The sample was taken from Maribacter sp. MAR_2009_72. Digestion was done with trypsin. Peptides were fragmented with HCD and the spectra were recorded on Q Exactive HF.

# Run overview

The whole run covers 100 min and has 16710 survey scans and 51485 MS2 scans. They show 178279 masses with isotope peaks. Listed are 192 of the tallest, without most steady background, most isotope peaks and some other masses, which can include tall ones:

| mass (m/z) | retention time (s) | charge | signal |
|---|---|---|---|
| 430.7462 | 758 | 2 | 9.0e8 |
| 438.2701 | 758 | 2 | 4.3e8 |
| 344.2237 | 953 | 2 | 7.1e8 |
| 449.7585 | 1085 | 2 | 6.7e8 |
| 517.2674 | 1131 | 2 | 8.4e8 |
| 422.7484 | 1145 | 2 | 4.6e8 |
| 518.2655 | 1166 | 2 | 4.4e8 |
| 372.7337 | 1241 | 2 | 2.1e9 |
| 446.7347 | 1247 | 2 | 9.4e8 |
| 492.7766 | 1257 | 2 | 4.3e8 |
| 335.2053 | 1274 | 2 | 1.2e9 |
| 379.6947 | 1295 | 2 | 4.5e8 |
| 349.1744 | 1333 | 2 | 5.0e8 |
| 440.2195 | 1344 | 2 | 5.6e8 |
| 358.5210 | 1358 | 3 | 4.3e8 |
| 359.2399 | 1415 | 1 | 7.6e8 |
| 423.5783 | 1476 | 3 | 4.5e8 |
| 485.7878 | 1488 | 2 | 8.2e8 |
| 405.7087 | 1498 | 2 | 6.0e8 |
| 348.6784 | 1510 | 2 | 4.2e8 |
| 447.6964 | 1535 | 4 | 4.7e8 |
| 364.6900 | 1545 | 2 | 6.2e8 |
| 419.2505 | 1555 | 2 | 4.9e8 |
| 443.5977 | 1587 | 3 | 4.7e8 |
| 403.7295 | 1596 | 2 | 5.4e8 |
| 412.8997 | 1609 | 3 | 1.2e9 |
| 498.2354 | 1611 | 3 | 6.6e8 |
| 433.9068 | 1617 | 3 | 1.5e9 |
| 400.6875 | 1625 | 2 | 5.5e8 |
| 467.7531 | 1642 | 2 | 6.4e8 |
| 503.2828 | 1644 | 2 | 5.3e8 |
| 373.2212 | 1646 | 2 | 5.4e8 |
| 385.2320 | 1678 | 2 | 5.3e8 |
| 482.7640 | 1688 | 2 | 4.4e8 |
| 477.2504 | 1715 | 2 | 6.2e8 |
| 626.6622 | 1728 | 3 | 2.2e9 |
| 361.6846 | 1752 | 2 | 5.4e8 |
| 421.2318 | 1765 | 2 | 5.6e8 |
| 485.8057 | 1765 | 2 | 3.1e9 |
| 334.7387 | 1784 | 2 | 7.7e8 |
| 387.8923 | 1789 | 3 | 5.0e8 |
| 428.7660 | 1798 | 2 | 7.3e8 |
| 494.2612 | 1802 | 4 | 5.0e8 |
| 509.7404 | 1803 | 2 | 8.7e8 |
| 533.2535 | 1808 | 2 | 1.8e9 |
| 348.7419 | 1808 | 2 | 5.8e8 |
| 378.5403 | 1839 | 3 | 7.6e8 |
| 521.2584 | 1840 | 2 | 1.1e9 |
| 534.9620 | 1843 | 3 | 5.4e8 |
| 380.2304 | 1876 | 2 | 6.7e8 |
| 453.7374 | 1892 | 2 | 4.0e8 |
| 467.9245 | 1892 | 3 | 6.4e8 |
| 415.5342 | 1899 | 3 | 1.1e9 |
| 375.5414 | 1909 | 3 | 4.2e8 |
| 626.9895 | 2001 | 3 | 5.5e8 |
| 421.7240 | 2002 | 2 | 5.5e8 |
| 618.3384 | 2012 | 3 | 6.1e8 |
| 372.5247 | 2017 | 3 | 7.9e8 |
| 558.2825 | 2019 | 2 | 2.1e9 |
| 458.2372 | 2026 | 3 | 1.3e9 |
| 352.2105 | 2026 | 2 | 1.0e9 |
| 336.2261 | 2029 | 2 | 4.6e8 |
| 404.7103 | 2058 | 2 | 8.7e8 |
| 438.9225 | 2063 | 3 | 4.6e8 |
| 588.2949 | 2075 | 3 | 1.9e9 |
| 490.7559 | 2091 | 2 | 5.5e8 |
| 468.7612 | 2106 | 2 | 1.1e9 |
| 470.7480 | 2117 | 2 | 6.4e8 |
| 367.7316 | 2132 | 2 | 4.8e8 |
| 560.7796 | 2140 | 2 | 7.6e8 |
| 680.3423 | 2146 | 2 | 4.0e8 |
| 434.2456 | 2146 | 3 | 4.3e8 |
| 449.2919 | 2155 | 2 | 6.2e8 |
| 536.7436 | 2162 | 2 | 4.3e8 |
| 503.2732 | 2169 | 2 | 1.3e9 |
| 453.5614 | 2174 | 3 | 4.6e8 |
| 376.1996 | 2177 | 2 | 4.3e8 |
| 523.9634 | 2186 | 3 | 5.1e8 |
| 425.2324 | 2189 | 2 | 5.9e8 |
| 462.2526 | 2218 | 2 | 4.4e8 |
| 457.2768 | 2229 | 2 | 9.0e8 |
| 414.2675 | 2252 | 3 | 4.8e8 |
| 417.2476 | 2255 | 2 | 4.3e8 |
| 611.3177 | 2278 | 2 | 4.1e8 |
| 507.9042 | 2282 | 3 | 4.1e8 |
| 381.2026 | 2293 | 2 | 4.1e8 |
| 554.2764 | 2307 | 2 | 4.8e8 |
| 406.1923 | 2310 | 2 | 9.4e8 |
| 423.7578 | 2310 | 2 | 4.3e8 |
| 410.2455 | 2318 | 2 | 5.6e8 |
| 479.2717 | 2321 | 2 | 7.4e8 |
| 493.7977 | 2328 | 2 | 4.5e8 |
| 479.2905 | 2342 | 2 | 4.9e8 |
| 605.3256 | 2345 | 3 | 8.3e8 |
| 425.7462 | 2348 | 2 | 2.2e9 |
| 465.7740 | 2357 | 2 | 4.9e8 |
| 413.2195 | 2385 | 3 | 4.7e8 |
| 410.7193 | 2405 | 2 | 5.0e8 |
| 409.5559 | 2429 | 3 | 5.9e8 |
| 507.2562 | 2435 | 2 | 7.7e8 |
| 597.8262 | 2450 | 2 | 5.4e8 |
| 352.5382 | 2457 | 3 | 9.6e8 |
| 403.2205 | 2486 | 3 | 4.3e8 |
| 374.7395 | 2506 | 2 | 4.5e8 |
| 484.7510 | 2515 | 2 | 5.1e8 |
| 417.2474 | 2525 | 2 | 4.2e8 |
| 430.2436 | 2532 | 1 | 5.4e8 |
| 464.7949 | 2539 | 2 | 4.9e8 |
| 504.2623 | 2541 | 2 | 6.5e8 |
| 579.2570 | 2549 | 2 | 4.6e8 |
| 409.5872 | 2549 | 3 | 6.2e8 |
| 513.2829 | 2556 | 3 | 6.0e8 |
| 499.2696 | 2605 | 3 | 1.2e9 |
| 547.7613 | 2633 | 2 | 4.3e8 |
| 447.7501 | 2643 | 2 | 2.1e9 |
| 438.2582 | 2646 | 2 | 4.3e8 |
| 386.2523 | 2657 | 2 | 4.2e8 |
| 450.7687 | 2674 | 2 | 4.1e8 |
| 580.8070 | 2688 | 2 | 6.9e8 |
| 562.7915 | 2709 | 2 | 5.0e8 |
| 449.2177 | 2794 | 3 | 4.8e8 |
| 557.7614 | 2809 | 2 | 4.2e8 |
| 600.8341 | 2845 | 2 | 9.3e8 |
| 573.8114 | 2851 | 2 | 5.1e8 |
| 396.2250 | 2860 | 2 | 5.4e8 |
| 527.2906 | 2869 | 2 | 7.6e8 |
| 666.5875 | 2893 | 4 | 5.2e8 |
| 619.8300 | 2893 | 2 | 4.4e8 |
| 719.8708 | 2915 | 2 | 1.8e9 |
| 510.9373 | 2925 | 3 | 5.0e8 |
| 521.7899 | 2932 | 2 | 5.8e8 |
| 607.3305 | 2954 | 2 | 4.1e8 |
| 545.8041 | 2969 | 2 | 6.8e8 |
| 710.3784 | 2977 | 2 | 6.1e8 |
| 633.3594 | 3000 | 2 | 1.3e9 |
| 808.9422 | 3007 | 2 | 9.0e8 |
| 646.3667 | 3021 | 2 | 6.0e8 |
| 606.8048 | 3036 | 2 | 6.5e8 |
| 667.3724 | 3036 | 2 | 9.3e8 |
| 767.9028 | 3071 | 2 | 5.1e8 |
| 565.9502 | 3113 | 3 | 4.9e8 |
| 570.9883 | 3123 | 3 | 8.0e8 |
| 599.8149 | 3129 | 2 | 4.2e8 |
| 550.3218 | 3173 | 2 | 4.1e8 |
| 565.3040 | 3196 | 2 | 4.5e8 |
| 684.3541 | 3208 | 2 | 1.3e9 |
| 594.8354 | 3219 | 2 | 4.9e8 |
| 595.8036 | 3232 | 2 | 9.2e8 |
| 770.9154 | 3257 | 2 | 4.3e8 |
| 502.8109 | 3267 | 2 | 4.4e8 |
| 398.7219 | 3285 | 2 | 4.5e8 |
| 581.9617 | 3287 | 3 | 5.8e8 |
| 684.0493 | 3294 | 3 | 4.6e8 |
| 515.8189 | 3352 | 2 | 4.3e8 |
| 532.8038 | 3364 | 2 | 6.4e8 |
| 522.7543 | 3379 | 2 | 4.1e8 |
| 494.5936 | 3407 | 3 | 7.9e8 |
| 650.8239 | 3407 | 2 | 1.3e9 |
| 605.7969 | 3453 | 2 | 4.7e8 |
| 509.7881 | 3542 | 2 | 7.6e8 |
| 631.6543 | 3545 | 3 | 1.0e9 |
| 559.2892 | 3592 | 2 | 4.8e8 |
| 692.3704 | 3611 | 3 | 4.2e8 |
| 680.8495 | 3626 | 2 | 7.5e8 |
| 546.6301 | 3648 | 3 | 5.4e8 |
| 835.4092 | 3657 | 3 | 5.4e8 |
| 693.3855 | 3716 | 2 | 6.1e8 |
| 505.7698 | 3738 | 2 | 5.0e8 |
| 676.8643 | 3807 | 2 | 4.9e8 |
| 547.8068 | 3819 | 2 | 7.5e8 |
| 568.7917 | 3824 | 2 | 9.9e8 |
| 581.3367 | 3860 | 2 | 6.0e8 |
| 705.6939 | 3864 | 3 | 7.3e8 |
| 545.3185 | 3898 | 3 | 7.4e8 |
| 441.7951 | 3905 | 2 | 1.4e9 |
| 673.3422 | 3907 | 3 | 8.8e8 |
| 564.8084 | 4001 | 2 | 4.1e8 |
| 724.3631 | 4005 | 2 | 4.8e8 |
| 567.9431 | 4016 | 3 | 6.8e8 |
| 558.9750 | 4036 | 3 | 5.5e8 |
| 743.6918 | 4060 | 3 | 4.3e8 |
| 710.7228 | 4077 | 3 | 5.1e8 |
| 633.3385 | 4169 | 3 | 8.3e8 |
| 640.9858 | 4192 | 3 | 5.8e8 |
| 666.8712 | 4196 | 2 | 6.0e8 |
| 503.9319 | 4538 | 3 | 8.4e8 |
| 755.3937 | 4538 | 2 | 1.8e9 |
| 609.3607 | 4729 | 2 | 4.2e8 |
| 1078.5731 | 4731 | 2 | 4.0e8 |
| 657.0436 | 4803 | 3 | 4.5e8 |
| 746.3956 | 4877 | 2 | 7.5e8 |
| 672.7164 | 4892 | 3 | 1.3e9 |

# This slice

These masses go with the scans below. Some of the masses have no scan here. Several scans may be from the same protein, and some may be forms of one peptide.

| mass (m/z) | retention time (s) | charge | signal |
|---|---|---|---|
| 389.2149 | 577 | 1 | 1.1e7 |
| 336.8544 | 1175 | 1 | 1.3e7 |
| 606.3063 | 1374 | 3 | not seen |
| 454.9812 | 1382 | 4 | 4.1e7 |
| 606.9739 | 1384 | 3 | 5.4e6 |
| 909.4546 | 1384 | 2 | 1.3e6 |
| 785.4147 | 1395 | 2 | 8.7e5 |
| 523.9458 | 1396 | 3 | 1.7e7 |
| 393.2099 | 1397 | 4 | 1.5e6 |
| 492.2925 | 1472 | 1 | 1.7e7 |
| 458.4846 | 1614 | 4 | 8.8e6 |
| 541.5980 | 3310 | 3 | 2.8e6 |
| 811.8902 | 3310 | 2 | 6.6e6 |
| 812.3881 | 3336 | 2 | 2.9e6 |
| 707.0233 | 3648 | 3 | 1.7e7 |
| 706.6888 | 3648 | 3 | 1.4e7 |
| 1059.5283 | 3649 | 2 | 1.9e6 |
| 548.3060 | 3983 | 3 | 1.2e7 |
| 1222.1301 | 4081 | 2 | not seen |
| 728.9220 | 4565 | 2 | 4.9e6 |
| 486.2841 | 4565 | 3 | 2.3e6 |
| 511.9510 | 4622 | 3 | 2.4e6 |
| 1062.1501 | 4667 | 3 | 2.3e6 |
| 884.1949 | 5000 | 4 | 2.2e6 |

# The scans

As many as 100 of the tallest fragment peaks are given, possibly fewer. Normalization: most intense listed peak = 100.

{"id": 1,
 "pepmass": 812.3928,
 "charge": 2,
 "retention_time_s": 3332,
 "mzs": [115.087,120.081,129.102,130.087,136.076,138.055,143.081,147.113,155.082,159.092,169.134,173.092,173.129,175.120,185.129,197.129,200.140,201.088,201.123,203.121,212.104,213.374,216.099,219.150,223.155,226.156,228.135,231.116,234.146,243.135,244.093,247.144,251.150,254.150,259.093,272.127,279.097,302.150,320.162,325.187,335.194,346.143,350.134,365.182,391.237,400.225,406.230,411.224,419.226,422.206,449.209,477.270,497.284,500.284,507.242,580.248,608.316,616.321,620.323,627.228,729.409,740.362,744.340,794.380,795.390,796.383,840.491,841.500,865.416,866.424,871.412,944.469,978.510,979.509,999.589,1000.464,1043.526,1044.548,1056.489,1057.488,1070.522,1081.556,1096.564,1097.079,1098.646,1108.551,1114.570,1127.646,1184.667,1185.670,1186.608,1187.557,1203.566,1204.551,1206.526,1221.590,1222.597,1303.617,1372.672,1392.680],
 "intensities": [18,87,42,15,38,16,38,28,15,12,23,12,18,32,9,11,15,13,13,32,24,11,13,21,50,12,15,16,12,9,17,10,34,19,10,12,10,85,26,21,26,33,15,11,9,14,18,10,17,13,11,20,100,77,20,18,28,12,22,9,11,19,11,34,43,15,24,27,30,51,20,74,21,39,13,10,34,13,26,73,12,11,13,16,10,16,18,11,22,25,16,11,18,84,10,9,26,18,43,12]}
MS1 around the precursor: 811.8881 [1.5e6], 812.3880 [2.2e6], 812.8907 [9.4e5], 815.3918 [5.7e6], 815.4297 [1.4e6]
Shortlist:
1. MVDYAVSIEDPVER with an M+1 precursor (very high)
Assigned peaks: 175.120: y1 +R | 500.284: y4 +PVE | 744.340: y6 +ED | 944.469: y8 +SI | 1043.526: y9 +V | 1114.570: y10 +A | 1392.680: y12 +DY | 231.116: b2 +MV | 346.143: b3 +D | 580.248: b5 +YA | 1096.564: y10-H2O | 203.121: a2 | 136.076: immonium Y

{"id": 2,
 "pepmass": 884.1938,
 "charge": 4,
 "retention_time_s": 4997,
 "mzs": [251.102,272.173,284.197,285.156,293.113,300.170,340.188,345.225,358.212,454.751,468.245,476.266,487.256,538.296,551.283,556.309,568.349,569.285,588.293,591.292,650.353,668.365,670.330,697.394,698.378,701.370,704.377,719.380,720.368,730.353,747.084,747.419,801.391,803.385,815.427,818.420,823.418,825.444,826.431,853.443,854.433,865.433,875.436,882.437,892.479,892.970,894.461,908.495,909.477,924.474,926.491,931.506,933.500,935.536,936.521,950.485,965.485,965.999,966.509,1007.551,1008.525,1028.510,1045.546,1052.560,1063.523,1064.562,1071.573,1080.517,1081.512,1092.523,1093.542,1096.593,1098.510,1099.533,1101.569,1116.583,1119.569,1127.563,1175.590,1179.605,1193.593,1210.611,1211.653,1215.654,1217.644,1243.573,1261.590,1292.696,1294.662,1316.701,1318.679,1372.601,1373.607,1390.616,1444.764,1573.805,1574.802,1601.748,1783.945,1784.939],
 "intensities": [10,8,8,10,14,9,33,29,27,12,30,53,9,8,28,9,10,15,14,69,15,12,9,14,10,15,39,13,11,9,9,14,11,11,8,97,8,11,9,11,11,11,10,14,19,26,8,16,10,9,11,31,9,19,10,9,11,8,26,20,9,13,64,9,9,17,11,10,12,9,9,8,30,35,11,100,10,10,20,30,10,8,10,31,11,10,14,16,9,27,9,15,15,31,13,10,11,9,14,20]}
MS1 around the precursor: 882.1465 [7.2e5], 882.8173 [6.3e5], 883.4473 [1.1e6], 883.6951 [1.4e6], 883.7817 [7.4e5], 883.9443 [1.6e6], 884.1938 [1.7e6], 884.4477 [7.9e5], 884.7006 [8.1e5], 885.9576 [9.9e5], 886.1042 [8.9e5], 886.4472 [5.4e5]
Shortlist:
1. GLLGSQYYTDYEPLFPLEQTVANLNIDMIGR with an M+3 precursor (high)
Assigned peaks: 345.225: y3 +IGR | 476.266: y4 +M | 591.292: y5 +D | 704.377: y6 +I | 818.420: y7 +N | 931.506: y8 +L | 1045.546: y9 +N | 1116.583: y10 +A | 1215.654: y11 +V | 1316.701: y12 +T | 1444.764: y13 +Q | 1573.805: y14 +E | 1783.945: y16 +PL | 892.479: y16^2 | 965.999: y17^2 +F | 284.197: b3 +GLL | 556.309: b6 +GSQ | 719.380: b7 +Y | 882.437: b8 +Y | 1098.510: b10 +TD | 1390.616: b12 +YE | 801.391: y7-NH3 | 538.296: b6-H2O | 701.370: b7-H2O | 1243.573: b11-H2O | 1372.601: b12-H2O | 285.156: internal VAN | 293.113: internal YE | 340.188: internal EPL | 358.212: internal PLF | 468.245: internal PLEQ | 487.256: internal EPLF | 568.349: internal PLFPL | 668.365: internal PLEQTV | 697.394: internal PLFPLE | 966.509: y17^2 M+1 | 1373.607: b12-H2O M+1 | 1574.802: y14 M+1 | 1784.939: y16 M+1

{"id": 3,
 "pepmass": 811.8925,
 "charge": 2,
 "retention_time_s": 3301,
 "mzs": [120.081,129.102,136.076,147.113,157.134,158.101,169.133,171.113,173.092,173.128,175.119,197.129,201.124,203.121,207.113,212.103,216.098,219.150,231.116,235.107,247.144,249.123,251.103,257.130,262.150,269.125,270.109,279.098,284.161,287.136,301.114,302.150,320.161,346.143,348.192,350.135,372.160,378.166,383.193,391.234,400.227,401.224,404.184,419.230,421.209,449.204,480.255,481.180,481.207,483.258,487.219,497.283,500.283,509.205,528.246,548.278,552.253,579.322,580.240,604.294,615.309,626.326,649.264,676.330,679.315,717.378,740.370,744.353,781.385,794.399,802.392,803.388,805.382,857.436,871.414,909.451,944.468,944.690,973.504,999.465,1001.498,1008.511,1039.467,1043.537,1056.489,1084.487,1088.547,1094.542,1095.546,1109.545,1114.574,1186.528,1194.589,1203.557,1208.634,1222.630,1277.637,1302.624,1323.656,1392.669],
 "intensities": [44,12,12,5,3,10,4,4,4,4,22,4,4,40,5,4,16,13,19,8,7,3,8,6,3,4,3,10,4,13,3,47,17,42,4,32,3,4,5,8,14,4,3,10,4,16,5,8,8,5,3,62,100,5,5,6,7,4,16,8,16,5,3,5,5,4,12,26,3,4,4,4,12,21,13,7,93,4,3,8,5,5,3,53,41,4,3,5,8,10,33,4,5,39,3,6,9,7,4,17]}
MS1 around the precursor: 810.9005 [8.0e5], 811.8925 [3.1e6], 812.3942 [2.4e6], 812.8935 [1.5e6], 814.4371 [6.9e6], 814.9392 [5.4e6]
Shortlist:
1. MVDYAVSIEDPVER (very high)
Assigned peaks: 175.119: y1 +R | 500.283: y4 +PVE | 615.309: y5 +D | 744.353: y6 +E | 857.436: y7 +I | 944.468: y8 +S | 1043.537: y9 +V | 1114.574: y10 +A | 1277.637: y11 +Y | 1392.669: y12 +D | 231.116: b2 +MV | 346.143: b3 +D | 509.205: b4 +Y | 580.240: b5 +A | 679.315: b6 +V | 287.136: y2-NH3 | 483.258: y4-NH3 | 203.121: a2 | 552.253: a5 | 169.133: internal PV-CO | 171.113: internal AV | 173.128: internal SI-CO | 197.129: internal PV | 201.124: internal SI | 207.113: internal YA-CO | 235.107: internal YA | 251.103: internal DY-CO | 279.098: internal DY | 350.135: internal DYA | 378.166: internal VDY | 421.209: internal YAVS | 449.204: internal VDYA | 136.076: immonium Y
Likely co-fragmented peptide: ATFVFGQMNEPPGAR [z=2] - 173.092: b2 | 320.161: b3 | 419.230: b4 | 497.283: y5 | 626.326: y6 | 740.370: y7 | 871.414: y8 | 999.465: y9 | 1056.489: y10 | 1203.557: y11 | 1302.624: y12

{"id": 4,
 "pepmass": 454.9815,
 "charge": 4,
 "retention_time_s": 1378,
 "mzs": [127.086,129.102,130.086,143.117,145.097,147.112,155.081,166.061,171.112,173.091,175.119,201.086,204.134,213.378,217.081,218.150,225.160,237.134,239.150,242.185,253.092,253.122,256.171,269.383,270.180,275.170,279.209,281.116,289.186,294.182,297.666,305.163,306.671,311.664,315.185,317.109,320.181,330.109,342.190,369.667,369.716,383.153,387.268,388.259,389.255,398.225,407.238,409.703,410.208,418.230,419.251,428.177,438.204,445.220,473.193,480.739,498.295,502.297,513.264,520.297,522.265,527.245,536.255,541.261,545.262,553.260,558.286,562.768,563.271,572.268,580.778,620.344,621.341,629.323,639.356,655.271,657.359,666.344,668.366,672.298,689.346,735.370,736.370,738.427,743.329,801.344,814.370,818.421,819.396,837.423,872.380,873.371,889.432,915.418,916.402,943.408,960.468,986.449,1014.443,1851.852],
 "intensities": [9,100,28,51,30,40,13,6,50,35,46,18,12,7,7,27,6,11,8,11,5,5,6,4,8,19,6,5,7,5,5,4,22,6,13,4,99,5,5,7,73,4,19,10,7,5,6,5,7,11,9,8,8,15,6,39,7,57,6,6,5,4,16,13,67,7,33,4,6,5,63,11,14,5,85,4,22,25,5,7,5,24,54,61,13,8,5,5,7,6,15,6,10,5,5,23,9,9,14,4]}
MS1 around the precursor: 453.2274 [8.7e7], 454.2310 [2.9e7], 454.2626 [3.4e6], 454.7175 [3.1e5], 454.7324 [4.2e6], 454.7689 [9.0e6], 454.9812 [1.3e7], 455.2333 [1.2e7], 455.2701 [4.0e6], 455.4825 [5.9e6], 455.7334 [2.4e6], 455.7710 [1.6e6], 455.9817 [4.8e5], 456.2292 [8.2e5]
Shortlist:
1. IKSDNVAEAAERDEAAK (very high)
Assigned peaks: 147.112: y1 +K | 218.150: y2 +A | 289.186: y3 +A | 145.097: y3^2 | 418.230: y4 +E | 409.703: y7^2 +ERD | 889.432: y8 +A | 445.220: y8^2 | 960.468: y9 +A | 480.739: y9^2 | 545.262: y10^2 +E | 580.778: y11^2 +A | 242.185: b2 +IK | 558.286: b5 +SDN | 657.359: b6 +V | 129.102: y1-H2O | 130.086: y1-NH3 | 536.255: y10-H2O^2 | 572.268: y11-NH3^2 | 225.160: b2-NH3 | 541.261: b5-NH3 | 317.109: internal SDN
Likely co-fragmented peptide: AVVHDVLR [z=2] - 171.112: b2 | 175.119: y1 | 270.180: b3 | 387.268: y3 | 407.238: b4 | 502.297: y4 | 522.265: b5 | 639.356: y5 | 738.427: y6

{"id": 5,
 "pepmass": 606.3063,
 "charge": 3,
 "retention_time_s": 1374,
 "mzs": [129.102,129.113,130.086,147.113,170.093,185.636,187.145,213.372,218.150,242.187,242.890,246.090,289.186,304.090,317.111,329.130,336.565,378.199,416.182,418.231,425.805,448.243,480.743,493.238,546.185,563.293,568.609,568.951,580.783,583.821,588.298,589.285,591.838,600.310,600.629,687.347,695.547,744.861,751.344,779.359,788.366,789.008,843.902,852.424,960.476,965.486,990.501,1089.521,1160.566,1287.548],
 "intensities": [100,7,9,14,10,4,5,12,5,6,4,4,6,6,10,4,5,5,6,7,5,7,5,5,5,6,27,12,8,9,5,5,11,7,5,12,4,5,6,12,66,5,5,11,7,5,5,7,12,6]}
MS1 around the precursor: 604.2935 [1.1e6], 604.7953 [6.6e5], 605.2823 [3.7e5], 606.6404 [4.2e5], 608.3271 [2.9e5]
The same neutral mass as scan 4, at another charge and at about the same time. Recurring here: that scan's b2, y1, y2, y3, y4, y9, y9^2 and y11^2.
Shortlist:
1. IKSDNVAEAAERDEAAK (very high)
Assigned peaks: 147.113: y1 +K | 218.150: y2 +A | 289.186: y3 +A | 418.231: y4 +E | 960.476: y9 | 480.743: y9^2 | 1089.521: y10 +E | 1160.566: y11 +A | 580.783: y11^2 | 687.347: y13^2 +NV | 744.861: y14^2 +D | 788.366: y15^2 +S | 852.424: y16^2 +K | 568.609: y16^3 | 242.187: b2 +IK | 129.102: y1-H2O | 130.086: y1-NH3 | 779.359: y15-H2O^2 | 843.902: y16-NH3^2 | 600.310: parent-H2O^3 | 600.629: parent-NH3^3 | 317.111: internal SDN | 416.182: internal SDNV | 129.113: immonium R

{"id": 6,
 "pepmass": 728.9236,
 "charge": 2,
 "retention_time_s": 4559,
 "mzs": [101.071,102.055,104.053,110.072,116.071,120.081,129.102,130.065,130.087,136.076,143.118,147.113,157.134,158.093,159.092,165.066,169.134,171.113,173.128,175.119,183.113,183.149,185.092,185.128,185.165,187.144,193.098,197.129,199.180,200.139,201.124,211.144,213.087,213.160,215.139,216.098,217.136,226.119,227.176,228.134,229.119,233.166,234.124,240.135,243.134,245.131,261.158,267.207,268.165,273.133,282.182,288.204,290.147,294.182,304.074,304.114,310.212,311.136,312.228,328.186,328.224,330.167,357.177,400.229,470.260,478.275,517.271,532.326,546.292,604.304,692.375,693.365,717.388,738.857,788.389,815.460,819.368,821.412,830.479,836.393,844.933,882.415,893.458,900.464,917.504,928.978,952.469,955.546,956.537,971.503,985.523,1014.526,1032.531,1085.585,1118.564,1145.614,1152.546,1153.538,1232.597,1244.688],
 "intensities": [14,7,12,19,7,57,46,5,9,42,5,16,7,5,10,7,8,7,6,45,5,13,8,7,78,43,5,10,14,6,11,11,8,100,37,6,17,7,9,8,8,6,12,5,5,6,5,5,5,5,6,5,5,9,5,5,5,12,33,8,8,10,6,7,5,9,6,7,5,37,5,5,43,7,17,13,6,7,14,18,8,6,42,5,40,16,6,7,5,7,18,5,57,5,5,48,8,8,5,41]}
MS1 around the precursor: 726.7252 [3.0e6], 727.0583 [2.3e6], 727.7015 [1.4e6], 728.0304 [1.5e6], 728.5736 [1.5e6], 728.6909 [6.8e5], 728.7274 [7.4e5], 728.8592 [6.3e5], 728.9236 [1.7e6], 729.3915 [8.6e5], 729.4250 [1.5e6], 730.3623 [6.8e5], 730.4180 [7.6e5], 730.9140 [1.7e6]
Shortlist:
1. IVVLDSLISNIDR (very high)
Assigned peaks: 175.119: y1 +R | 290.147: y2 +D | 517.271: y4 +NI | 604.304: y5 +S | 717.388: y6 +I | 830.479: y7 +L | 917.504: y8 +S | 1032.531: y9 +D | 1145.614: y10 +L | 1244.688: y11 +V | 213.160: b2 +IV | 312.228: b3 +V | 158.093: y1-NH3 | 1014.526: y9-H2O | 185.165: a2 | 328.186: internal VLD
Likely co-fragmented peptide: KYLADMNPVEAMEFIEQR [z=3] - 692.375: y5 | 821.412: y6 | 836.393: b7 | 1232.597: b11

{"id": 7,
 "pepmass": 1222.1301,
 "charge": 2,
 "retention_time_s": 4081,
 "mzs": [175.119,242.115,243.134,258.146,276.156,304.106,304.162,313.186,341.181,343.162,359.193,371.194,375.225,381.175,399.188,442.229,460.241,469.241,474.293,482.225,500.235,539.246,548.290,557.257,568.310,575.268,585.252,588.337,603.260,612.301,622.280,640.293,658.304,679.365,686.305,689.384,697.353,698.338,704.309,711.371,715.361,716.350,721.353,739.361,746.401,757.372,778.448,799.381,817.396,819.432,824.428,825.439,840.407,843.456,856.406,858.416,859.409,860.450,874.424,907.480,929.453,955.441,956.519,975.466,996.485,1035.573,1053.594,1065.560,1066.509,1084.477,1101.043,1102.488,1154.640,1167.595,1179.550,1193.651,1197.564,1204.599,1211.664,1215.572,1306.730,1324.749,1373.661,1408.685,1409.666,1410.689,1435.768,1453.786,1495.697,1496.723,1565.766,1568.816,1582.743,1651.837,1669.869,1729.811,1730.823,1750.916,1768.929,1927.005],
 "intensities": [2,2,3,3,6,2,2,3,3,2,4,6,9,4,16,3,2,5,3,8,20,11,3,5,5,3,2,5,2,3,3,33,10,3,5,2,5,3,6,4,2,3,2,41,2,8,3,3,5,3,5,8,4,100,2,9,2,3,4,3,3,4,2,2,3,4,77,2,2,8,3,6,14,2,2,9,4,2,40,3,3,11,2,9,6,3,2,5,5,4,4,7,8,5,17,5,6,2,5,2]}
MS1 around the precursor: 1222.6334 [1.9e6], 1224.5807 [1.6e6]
Shortlist:
1. QSTVTGTVTDELGTPLPGTNVVEK (very high)
Assigned peaks: 276.156: y2 +EK | 375.225: y3 +V | 474.293: y4 +V | 588.337: y5 +N | 689.384: y6 +T | 746.401: y7 +G | 843.456: y8 +P | 1053.594: y10 +PL | 1154.640: y11 +T | 1211.664: y12 +G | 1324.749: y13 +L | 1453.786: y14 +E | 1568.816: y15 +D | 1669.869: y16 +T | 1768.929: y17 +V | 1927.005: y19 +GT | 258.146: y2-H2O | 825.439: y8-H2O | 1193.651: y12-H2O | 1306.730: y13-H2O | 1435.768: y14-H2O | 1750.916: y17-H2O | 399.188: b4-NH3 | 500.235: b5-NH3 | 557.257: b6-NH3 | 658.304: b7-NH3 | 757.372: b8-NH3 | 858.416: b9-NH3 | 1102.488: b11-NH3 | 1215.572: b12-NH3 | 243.134: internal EL | 313.186: internal NVV | 359.193: internal TVTG | 442.229: internal NVVE | 469.241: internal PGTNV | 568.310: internal PGTNVV

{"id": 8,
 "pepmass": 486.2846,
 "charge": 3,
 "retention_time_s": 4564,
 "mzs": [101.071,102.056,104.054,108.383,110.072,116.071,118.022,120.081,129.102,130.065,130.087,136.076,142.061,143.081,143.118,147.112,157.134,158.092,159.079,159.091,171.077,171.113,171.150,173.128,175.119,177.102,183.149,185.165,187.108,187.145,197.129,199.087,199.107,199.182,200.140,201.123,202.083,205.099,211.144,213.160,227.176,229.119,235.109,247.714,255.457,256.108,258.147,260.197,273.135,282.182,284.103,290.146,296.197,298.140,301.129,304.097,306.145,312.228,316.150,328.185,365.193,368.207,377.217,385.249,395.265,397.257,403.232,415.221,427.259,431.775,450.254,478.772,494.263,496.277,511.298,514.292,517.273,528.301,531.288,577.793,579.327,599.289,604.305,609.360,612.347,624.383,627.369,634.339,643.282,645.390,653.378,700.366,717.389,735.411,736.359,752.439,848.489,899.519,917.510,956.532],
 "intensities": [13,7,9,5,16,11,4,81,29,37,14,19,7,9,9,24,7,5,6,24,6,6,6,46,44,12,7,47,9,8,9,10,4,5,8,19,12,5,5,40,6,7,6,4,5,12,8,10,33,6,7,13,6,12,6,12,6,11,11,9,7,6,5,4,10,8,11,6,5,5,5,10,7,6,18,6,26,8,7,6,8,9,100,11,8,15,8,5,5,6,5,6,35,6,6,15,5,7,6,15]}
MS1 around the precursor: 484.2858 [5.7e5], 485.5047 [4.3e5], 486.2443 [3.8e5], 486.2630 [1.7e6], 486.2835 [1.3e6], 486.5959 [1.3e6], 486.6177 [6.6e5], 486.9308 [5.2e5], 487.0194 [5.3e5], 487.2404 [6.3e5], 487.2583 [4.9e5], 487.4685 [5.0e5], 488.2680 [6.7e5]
The same neutral mass as scan 6, in a different charge state and at about the same time. Shared peaks include that scan's b2, b3, y1, y2, y4, y5, y6 and y8.
Shortlist:
1. IVVLDSLISNIDR (very high)
Assigned peaks: 175.119: y1 +R | 290.146: y2 +D | 403.232: y3 +I | 517.273: y4 +N | 604.305: y5 +S | 717.389: y6 +I | 917.510: y8 +SL | 213.160: b2 +IV | 312.228: b3 +V | 627.369: b6 +LDS | 158.092: y1-NH3 | 700.366: y6-NH3 | 450.254: y8-H2O^2 | 609.360: b6-H2O | 185.165: a2 | 298.140: internal LDS-H2O | 316.150: internal LDS | 328.185: internal VLD | 415.221: internal VLDS
Likely co-fragmented peptide: NWSLGFQINHIK [z=3] - 147.112: y1 | 260.197: y2 | 301.129: b2 | 397.257: y3 | 511.298: y4 | 624.383: y5 | 752.439: y6 | 956.532: y8

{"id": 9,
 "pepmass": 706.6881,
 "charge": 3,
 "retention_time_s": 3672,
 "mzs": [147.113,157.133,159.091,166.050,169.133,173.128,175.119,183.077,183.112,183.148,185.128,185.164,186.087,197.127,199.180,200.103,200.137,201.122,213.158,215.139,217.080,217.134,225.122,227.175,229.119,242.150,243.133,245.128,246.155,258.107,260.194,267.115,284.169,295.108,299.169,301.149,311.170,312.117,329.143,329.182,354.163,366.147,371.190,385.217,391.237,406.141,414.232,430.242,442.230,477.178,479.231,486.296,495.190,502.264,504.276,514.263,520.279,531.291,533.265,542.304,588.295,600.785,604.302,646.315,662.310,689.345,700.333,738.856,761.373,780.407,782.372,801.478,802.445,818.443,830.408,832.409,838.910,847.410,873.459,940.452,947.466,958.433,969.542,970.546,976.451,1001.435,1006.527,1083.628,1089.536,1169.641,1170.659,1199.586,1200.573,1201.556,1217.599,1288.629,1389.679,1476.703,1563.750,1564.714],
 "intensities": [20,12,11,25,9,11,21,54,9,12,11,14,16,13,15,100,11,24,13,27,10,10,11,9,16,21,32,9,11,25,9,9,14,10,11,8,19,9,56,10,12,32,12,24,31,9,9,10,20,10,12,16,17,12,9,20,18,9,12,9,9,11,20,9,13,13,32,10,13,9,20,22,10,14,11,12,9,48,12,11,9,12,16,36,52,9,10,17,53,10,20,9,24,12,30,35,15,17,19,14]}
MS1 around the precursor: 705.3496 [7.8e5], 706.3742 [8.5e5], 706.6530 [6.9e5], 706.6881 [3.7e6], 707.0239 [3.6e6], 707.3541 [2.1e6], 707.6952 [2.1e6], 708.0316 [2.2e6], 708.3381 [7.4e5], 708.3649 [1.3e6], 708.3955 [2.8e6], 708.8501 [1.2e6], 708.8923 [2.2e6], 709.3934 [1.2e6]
Shortlist:
1. AQELLSSTAQLEFWETHK (very high)
Assigned peaks: 147.113: y1 +K | 284.169: y2 +H | 385.217: y3 +T | 514.263: y4 +E | 700.333: y5 +W | 847.410: y6 +F | 976.451: y7 +E | 1089.536: y8 +L | 1217.599: y9 +Q | 1288.629: y10 +A | 1389.679: y11 +T | 1476.703: y12 +S | 738.856: y12^2 | 1563.750: y13 +S | 782.372: y13^2 | 838.910: y14^2 +L | 200.103: b2 +AQ | 329.143: b3 +E | 442.230: b4 +L | 958.433: y7-H2O | 1199.586: y9-H2O | 1200.573: y9-NH3 | 600.785: y9-NH3^2 | 830.408: y14-NH3^2 | 183.077: b2-NH3 | 312.117: b3-NH3 | 301.149: a3 | 414.232: a4 | 173.128: internal LS-CO | 183.112: internal LS-H2O | 199.180: internal LL-CO | 201.122: internal LS | 215.139: internal EL-CO | 225.122: internal EL-H2O | 227.175: internal LL | 243.133: internal EL | 258.107: internal QE | 371.190: internal QEL | 159.091: immonium W
Likely co-fragmented peptide: IQSLPVIETPWK [z=2] - 242.150: b2 | 329.182: b3 | 430.242: y3 | 531.291: y4 | 969.542: y8

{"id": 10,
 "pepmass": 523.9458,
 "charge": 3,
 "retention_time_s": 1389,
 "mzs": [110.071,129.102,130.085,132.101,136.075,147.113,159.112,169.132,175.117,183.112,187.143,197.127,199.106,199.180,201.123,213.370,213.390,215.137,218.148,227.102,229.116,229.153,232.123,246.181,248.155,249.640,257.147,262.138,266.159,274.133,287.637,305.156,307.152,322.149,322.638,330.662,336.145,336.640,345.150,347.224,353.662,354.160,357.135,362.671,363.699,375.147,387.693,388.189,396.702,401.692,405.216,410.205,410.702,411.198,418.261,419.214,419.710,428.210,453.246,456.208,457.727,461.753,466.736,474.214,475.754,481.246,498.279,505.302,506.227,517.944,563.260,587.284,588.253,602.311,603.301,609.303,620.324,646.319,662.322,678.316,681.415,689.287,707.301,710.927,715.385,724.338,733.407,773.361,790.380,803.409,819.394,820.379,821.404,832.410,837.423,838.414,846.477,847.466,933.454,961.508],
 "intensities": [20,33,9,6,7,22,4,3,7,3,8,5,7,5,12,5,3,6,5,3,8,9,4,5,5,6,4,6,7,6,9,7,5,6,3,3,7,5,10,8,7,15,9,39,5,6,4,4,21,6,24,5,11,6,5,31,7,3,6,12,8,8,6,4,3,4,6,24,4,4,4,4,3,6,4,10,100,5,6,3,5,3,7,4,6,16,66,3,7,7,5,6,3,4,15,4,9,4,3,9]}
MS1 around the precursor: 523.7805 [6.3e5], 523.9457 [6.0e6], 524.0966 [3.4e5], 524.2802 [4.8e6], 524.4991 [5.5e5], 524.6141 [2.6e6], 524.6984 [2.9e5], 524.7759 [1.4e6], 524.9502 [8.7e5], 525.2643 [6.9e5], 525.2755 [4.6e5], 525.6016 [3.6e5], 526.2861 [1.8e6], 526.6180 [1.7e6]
Shortlist:
1. HKNTQDLLN(+0.98)SATVK (very high)
Assigned peaks: 147.113: y1 +K | 246.181: y2 +V | 347.224: y3 +T | 418.261: y4 +A | 505.302: y5 +S | 620.324: y6 +N(+0.98) | 733.407: y7 +L | 846.477: y8 +L | 961.508: y9 +D | 266.159: b2 +HK | 481.246: b4 +NT | 609.303: b5 +Q | 305.156: b5^2 | 724.338: b6 +D | 362.671: b6^2 | 837.423: b7 +L | 419.214: b7^2 | 475.754: b8^2 +L | 129.102: y1-H2O | 130.085: y1-NH3 | 229.153: y2-NH3 | 201.123: y4-NH3^2 | 602.311: y6-H2O | 603.301: y6-NH3 | 715.385: y7-H2O | 248.155: b2-H2O | 232.123: b4-H2O^2 | 707.301: b6-NH3 | 353.662: b6-H2O^2 | 354.160: b6-NH3^2 | 820.379: b7-NH3 | 410.205: b7-H2O^2 | 410.702: b7-NH3^2 | 517.944: parent-H2O^3 | 229.116: internal DL | 375.147: internal N(+0.98)SAT | 110.071: immonium H

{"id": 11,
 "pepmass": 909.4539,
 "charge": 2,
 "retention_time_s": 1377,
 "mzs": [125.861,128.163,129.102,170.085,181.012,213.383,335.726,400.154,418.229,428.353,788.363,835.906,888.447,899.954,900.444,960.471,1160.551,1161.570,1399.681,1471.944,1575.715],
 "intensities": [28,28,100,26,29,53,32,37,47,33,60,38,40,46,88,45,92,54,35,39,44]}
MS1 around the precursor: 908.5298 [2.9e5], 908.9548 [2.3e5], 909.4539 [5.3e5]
Shortlist:
1. IKSDNVAEAAERDEAAK with an M+1 precursor (high)
Assigned peaks: 418.229: y4 | 960.471: y9 | 1160.551: y11 +AE | 1575.715: y15 | 788.363: y15^2 | 1399.681: b13 | 835.906: b16^2 +EAA | 129.102: y1-H2O | 899.954: parent-H2O^2 | 900.444: parent-NH3^2

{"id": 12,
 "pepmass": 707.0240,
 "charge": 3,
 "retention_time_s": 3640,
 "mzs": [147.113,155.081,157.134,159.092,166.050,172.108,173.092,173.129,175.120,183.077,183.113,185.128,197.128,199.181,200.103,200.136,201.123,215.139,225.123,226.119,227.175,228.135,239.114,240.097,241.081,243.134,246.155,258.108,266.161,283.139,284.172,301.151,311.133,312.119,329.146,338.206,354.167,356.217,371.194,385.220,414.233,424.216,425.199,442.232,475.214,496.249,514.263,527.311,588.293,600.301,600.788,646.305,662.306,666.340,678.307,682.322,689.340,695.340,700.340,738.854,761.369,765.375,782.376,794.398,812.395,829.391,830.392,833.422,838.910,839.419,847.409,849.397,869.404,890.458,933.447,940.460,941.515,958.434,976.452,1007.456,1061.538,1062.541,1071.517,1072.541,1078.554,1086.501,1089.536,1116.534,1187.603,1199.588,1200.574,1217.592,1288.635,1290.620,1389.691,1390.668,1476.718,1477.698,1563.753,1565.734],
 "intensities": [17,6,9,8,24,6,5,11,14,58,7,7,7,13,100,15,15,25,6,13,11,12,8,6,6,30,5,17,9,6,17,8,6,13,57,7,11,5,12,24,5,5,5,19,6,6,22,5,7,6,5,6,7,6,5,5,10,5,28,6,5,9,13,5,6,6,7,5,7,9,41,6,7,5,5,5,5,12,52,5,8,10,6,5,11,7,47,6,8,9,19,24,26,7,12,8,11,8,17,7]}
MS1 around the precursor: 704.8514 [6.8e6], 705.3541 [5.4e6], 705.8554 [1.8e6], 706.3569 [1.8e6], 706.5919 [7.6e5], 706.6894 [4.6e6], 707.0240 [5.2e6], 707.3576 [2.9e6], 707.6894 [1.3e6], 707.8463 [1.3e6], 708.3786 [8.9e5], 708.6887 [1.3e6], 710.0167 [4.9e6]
Shortlist:
1. AQELLSSTAQLEFWETHK with an M+1 precursor (very high)
Assigned peaks: 147.113: y1 +K | 284.172: y2 +H | 385.220: y3 +T | 514.263: y4 +E | 700.340: y5 +W | 847.409: y6 +F | 424.216: y6^2 | 976.452: y7 +E | 1089.536: y8 +L | 1217.592: y9 +Q | 1288.635: y10 +A | 1389.691: y11 +T | 695.340: y11^2 | 1476.718: y12 +S | 738.854: y12^2 | 1563.753: y13 +S | 782.376: y13^2 | 838.910: y14^2 +L | 200.103: b2 +AQ | 329.146: b3 +E | 442.232: b4 +L | 266.161: y2-H2O | 496.249: y4-H2O | 682.322: y5-H2O | 829.391: y6-H2O | 830.392: y6-NH3 | 958.434: y7-H2O | 1071.517: y8-H2O | 1199.588: y9-H2O | 1200.574: y9-NH3 | 600.301: y9-H2O^2 | 600.788: y9-NH3^2 | 183.077: b2-NH3 | 311.133: b3-H2O | 312.119: b3-NH3 | 425.199: b4-NH3 | 172.108: a2 | 301.151: a3 | 414.233: a4 | 155.081: internal TA-H2O | 173.092: internal TA | 173.129: internal LS-CO | 183.113: internal LS-H2O | 199.181: internal LL-CO | 201.123: internal LS | 215.139: internal EL-CO | 225.123: internal EL-H2O | 227.175: internal LL | 239.114: internal TH | 240.097: internal QE-H2O | 243.134: internal EL | 258.108: internal QE | 338.206: internal ELL-H2O | 356.217: internal ELL | 371.194: internal QEL | 159.092: immonium W | 839.419: y14^2 M+1

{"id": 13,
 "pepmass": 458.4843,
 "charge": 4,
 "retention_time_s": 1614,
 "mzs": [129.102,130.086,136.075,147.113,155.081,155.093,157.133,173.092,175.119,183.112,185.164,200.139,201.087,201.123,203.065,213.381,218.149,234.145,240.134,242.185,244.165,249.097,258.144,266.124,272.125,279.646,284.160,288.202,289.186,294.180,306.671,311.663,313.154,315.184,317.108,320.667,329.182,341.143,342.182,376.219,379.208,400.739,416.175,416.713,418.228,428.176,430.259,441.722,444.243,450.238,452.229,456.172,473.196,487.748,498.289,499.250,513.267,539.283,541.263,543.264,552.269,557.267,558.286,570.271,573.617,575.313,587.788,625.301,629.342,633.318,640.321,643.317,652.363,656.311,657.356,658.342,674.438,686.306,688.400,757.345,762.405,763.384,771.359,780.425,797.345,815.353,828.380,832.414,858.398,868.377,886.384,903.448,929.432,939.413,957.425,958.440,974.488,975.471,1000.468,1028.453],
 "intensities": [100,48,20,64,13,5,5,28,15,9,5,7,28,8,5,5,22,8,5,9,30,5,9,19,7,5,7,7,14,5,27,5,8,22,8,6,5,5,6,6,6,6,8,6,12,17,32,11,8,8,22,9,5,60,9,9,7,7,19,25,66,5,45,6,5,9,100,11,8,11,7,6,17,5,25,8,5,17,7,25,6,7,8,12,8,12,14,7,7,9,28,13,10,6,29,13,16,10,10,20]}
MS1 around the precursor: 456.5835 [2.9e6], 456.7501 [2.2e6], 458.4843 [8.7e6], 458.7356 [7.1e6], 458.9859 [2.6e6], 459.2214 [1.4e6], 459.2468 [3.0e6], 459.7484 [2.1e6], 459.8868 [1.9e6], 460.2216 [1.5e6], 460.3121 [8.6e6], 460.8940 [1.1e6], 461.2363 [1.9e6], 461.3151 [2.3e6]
Relative to scan 5, the neutral mass is about 14.01 Da heavier. The peaks in common include scan 5's b2, y1, y2, y3 and y4. Shifted by that mass, divided by the ion's charge: scan 5's y9 to 974.488, y9^2 to 487.748, y11^2 to 587.788.
Shortlist:
1. IKSDNVAEAAE(+14.02)RDEAAK (low)
2. IKSDNVAEAAERDE(+14.02)AAK (very low)
3. IKSDNVAEAAERD(+14.02)EAAK (very low)
4. IKSDNVAEAAER(+14.02)DEAAK (very low)
The doubt is over which residue is modified.
Assigned peaks for the leading candidate: 147.113: y1 +K | 218.149: y2 +A | 289.186: y3 +A | 418.228: y4 +E | 832.414: y7 +E(+14.02)RD | 416.713: y7^2 | 903.448: y8 +A | 452.229: y8^2 | 974.488: y9 +A | 487.748: y9^2 | 552.269: y10^2 +E | 587.788: y11^2 +A | 242.185: b2 +IK | 444.243: b4 +SD | 558.286: b5 +N | 279.646: b5^2 | 657.356: b6 +V | 329.182: b6^2 | 129.102: y1-H2O | 130.086: y1-NH3 | 200.139: y2-H2O | 201.123: y2-NH3 | 543.264: y10-H2O^2 | 541.263: b5-NH3 | 320.667: b6-NH3^2 | 272.125: internal AEA | 317.108: internal SDN | 416.175: internal SDNV

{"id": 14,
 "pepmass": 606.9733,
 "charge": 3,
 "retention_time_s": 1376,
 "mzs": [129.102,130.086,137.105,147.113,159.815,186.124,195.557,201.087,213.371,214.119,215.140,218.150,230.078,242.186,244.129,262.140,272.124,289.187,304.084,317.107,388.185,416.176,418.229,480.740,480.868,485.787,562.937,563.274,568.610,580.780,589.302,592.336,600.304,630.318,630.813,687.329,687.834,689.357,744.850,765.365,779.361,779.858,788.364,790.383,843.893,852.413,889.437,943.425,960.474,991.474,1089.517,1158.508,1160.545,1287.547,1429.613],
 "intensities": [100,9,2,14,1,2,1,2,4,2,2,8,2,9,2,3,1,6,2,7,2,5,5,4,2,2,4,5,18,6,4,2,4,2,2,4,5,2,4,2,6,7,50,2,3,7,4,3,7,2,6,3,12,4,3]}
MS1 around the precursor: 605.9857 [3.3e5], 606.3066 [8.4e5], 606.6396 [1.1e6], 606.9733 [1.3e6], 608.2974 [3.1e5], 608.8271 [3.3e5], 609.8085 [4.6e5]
Shortlist:
1. IKSDNVAEAAERDEAAK with an M+2 precursor (very high)
Assigned peaks: 147.113: y1 +K | 218.150: y2 +A | 289.187: y3 +A | 418.229: y4 +E | 689.357: y6 +RD | 889.437: y8 +AE | 960.474: y9 +A | 480.740: y9^2 | 1089.517: y10 +E | 1160.545: y11 +A | 580.780: y11^2 | 630.318: y12^2 +V | 687.329: y13^2 +N | 744.850: y14^2 +D | 788.364: y15^2 +S | 852.413: y16^2 +K | 568.610: y16^3 | 242.186: b2 +IK | 129.102: y1-H2O | 130.086: y1-NH3 | 779.361: y15-H2O^2 | 779.858: y15-NH3^2 | 843.893: y16-NH3^2 | 600.304: parent-H2O^3 | 186.124: internal NV-CO | 201.087: internal AE | 214.119: internal NV | 230.078: internal DN | 272.124: internal AEA | 317.107: internal SDN | 416.176: internal SDNV | 687.834: y13^2 M+1

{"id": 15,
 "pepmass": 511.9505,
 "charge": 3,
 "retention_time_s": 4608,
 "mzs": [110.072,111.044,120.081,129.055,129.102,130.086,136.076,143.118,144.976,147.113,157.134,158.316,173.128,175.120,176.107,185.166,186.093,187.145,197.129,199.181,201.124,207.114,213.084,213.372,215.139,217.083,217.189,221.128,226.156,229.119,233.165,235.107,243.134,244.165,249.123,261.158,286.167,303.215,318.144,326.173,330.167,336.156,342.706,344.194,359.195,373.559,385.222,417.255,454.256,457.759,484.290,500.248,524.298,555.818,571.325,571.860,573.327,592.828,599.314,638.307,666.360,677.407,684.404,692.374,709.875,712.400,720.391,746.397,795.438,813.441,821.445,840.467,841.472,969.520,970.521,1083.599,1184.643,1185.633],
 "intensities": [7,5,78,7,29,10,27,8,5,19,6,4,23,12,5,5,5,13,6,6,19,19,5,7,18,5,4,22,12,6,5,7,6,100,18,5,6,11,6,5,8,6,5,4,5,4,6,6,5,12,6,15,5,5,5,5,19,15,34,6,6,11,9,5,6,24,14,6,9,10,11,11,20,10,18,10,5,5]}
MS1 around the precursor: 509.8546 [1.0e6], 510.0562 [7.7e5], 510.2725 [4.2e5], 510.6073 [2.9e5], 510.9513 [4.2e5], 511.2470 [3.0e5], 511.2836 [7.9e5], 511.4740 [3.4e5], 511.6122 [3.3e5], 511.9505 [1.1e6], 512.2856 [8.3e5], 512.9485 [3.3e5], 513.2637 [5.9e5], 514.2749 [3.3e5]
Shortlist:
1. DLRDVLTFTIDPK with an M+1 precursor (very high)
Assigned peaks: 147.113: y1 +K | 244.165: y2 +P | 359.195: y3 +D | 573.327: y5 +TI | 720.391: y6 +F | 821.445: y7 +T | 229.119: b2 +DL | 385.222: b3 +R | 500.248: b4 +D | 599.314: b5 +V | 712.400: b6 +L | 813.441: b7 +T | 129.102: y1-H2O | 130.086: y1-NH3 | 226.156: y2-H2O | 795.438: b7-H2O | 201.124: a2 | 571.325: a5 | 684.404: a6 | 187.145: internal LT-CO | 197.129: internal LT-H2O | 215.139: internal LT | 221.128: internal TF-CO | 249.123: internal TF | 326.173: internal IDP | 330.167: internal TID | 484.290: internal LRDV | 120.081: immonium F

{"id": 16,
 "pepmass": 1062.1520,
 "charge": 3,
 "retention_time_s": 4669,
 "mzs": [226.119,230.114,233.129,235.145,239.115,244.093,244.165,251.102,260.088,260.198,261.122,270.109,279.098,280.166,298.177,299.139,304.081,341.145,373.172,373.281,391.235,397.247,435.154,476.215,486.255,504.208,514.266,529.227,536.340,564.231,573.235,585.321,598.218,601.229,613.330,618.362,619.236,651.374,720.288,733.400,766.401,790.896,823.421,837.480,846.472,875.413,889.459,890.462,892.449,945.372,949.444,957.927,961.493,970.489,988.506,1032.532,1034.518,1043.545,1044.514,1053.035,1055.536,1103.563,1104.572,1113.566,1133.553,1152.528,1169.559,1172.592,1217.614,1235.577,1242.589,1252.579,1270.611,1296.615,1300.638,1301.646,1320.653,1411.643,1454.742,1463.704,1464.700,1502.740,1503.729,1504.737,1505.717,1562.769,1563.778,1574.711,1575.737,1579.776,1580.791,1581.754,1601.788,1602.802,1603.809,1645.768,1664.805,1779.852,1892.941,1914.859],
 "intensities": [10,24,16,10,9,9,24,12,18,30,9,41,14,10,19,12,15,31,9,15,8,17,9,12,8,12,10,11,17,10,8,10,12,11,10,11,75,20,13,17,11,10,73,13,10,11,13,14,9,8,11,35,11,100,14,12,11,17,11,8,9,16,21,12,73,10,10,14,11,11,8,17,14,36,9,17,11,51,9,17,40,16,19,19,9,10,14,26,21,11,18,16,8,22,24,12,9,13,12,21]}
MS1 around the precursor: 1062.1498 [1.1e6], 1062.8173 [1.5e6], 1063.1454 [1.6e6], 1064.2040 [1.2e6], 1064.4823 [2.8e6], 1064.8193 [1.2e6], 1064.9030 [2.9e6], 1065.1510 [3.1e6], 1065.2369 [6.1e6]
Shortlist:
1. LTTVYANEGGYTPGDAYDYYFGDDYIIK (very high)
Assigned peaks: 260.198: y2 +IK | 373.281: y3 +I | 536.340: y4 +Y | 651.374: y5 +D | 766.401: y6 +D | 823.421: y7 +G | 970.489: y8 +F | 1133.553: y9 +Y | 1296.615: y10 +Y | 1411.643: y11 +D | 1574.711: y12 +Y | 1914.859: y16 | 957.927: y16^2 | 892.449: b8 | 1169.559: b11 +GGY | 1270.611: b12 +T | 298.177: b3-H2O | 397.247: b4-H2O | 875.413: b8-NH3 | 1152.528: b11-NH3 | 1252.579: b12-H2O | 244.093: internal EGG | 270.109: internal PGD | 341.145: internal PGDA | 435.154: internal FGDD | 504.208: internal PGDAY | 619.236: internal PGDAYD

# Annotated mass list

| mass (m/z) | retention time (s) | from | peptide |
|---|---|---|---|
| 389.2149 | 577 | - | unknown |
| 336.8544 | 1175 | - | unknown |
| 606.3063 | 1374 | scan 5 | IKSDNVAEAAERDEAAK |
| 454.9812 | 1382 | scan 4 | IKSDNVAEAAERDEAAK |
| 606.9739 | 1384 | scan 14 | IKSDNVAEAAERDEAAK with an M+2 precursor |
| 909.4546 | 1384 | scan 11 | IKSDNVAEAAERDEAAK with an M+1 precursor |
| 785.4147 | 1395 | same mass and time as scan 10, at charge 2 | HKNTQDLLN(+0.98)SATVK |
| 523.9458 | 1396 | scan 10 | HKNTQDLLN(+0.98)SATVK |
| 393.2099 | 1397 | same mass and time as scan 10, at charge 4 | HKNTQDLLN(+0.98)SATVK |
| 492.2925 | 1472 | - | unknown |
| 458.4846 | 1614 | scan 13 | IKSDNVAEAAE(+14.02)RDEAAK (site uncertain) |
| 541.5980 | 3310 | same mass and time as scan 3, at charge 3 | MVDYAVSIEDPVER |
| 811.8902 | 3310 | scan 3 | MVDYAVSIEDPVER |
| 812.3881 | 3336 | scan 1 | MVDYAVSIEDPVER with an M+1 precursor |
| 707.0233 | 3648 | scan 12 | AQELLSSTAQLEFWETHK with an M+1 precursor |
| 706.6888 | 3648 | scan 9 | AQELLSSTAQLEFWETHK |
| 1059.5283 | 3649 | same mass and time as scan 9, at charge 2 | AQELLSSTAQLEFWETHK |
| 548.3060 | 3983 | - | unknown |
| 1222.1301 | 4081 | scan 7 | QSTVTGTVTDELGTPLPGTNVVEK |
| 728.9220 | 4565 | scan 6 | IVVLDSLISNIDR |
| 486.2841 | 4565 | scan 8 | IVVLDSLISNIDR |
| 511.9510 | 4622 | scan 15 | DLRDVLTFTIDPK with an M+1 precursor |
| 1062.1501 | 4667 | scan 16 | LTTVYANEGGYTPGDAYDYYFGDDYIIK |
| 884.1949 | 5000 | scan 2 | GLLGSQYYTDYEPLFPLEQTVANLNIDMIGR with an M+3 precursor |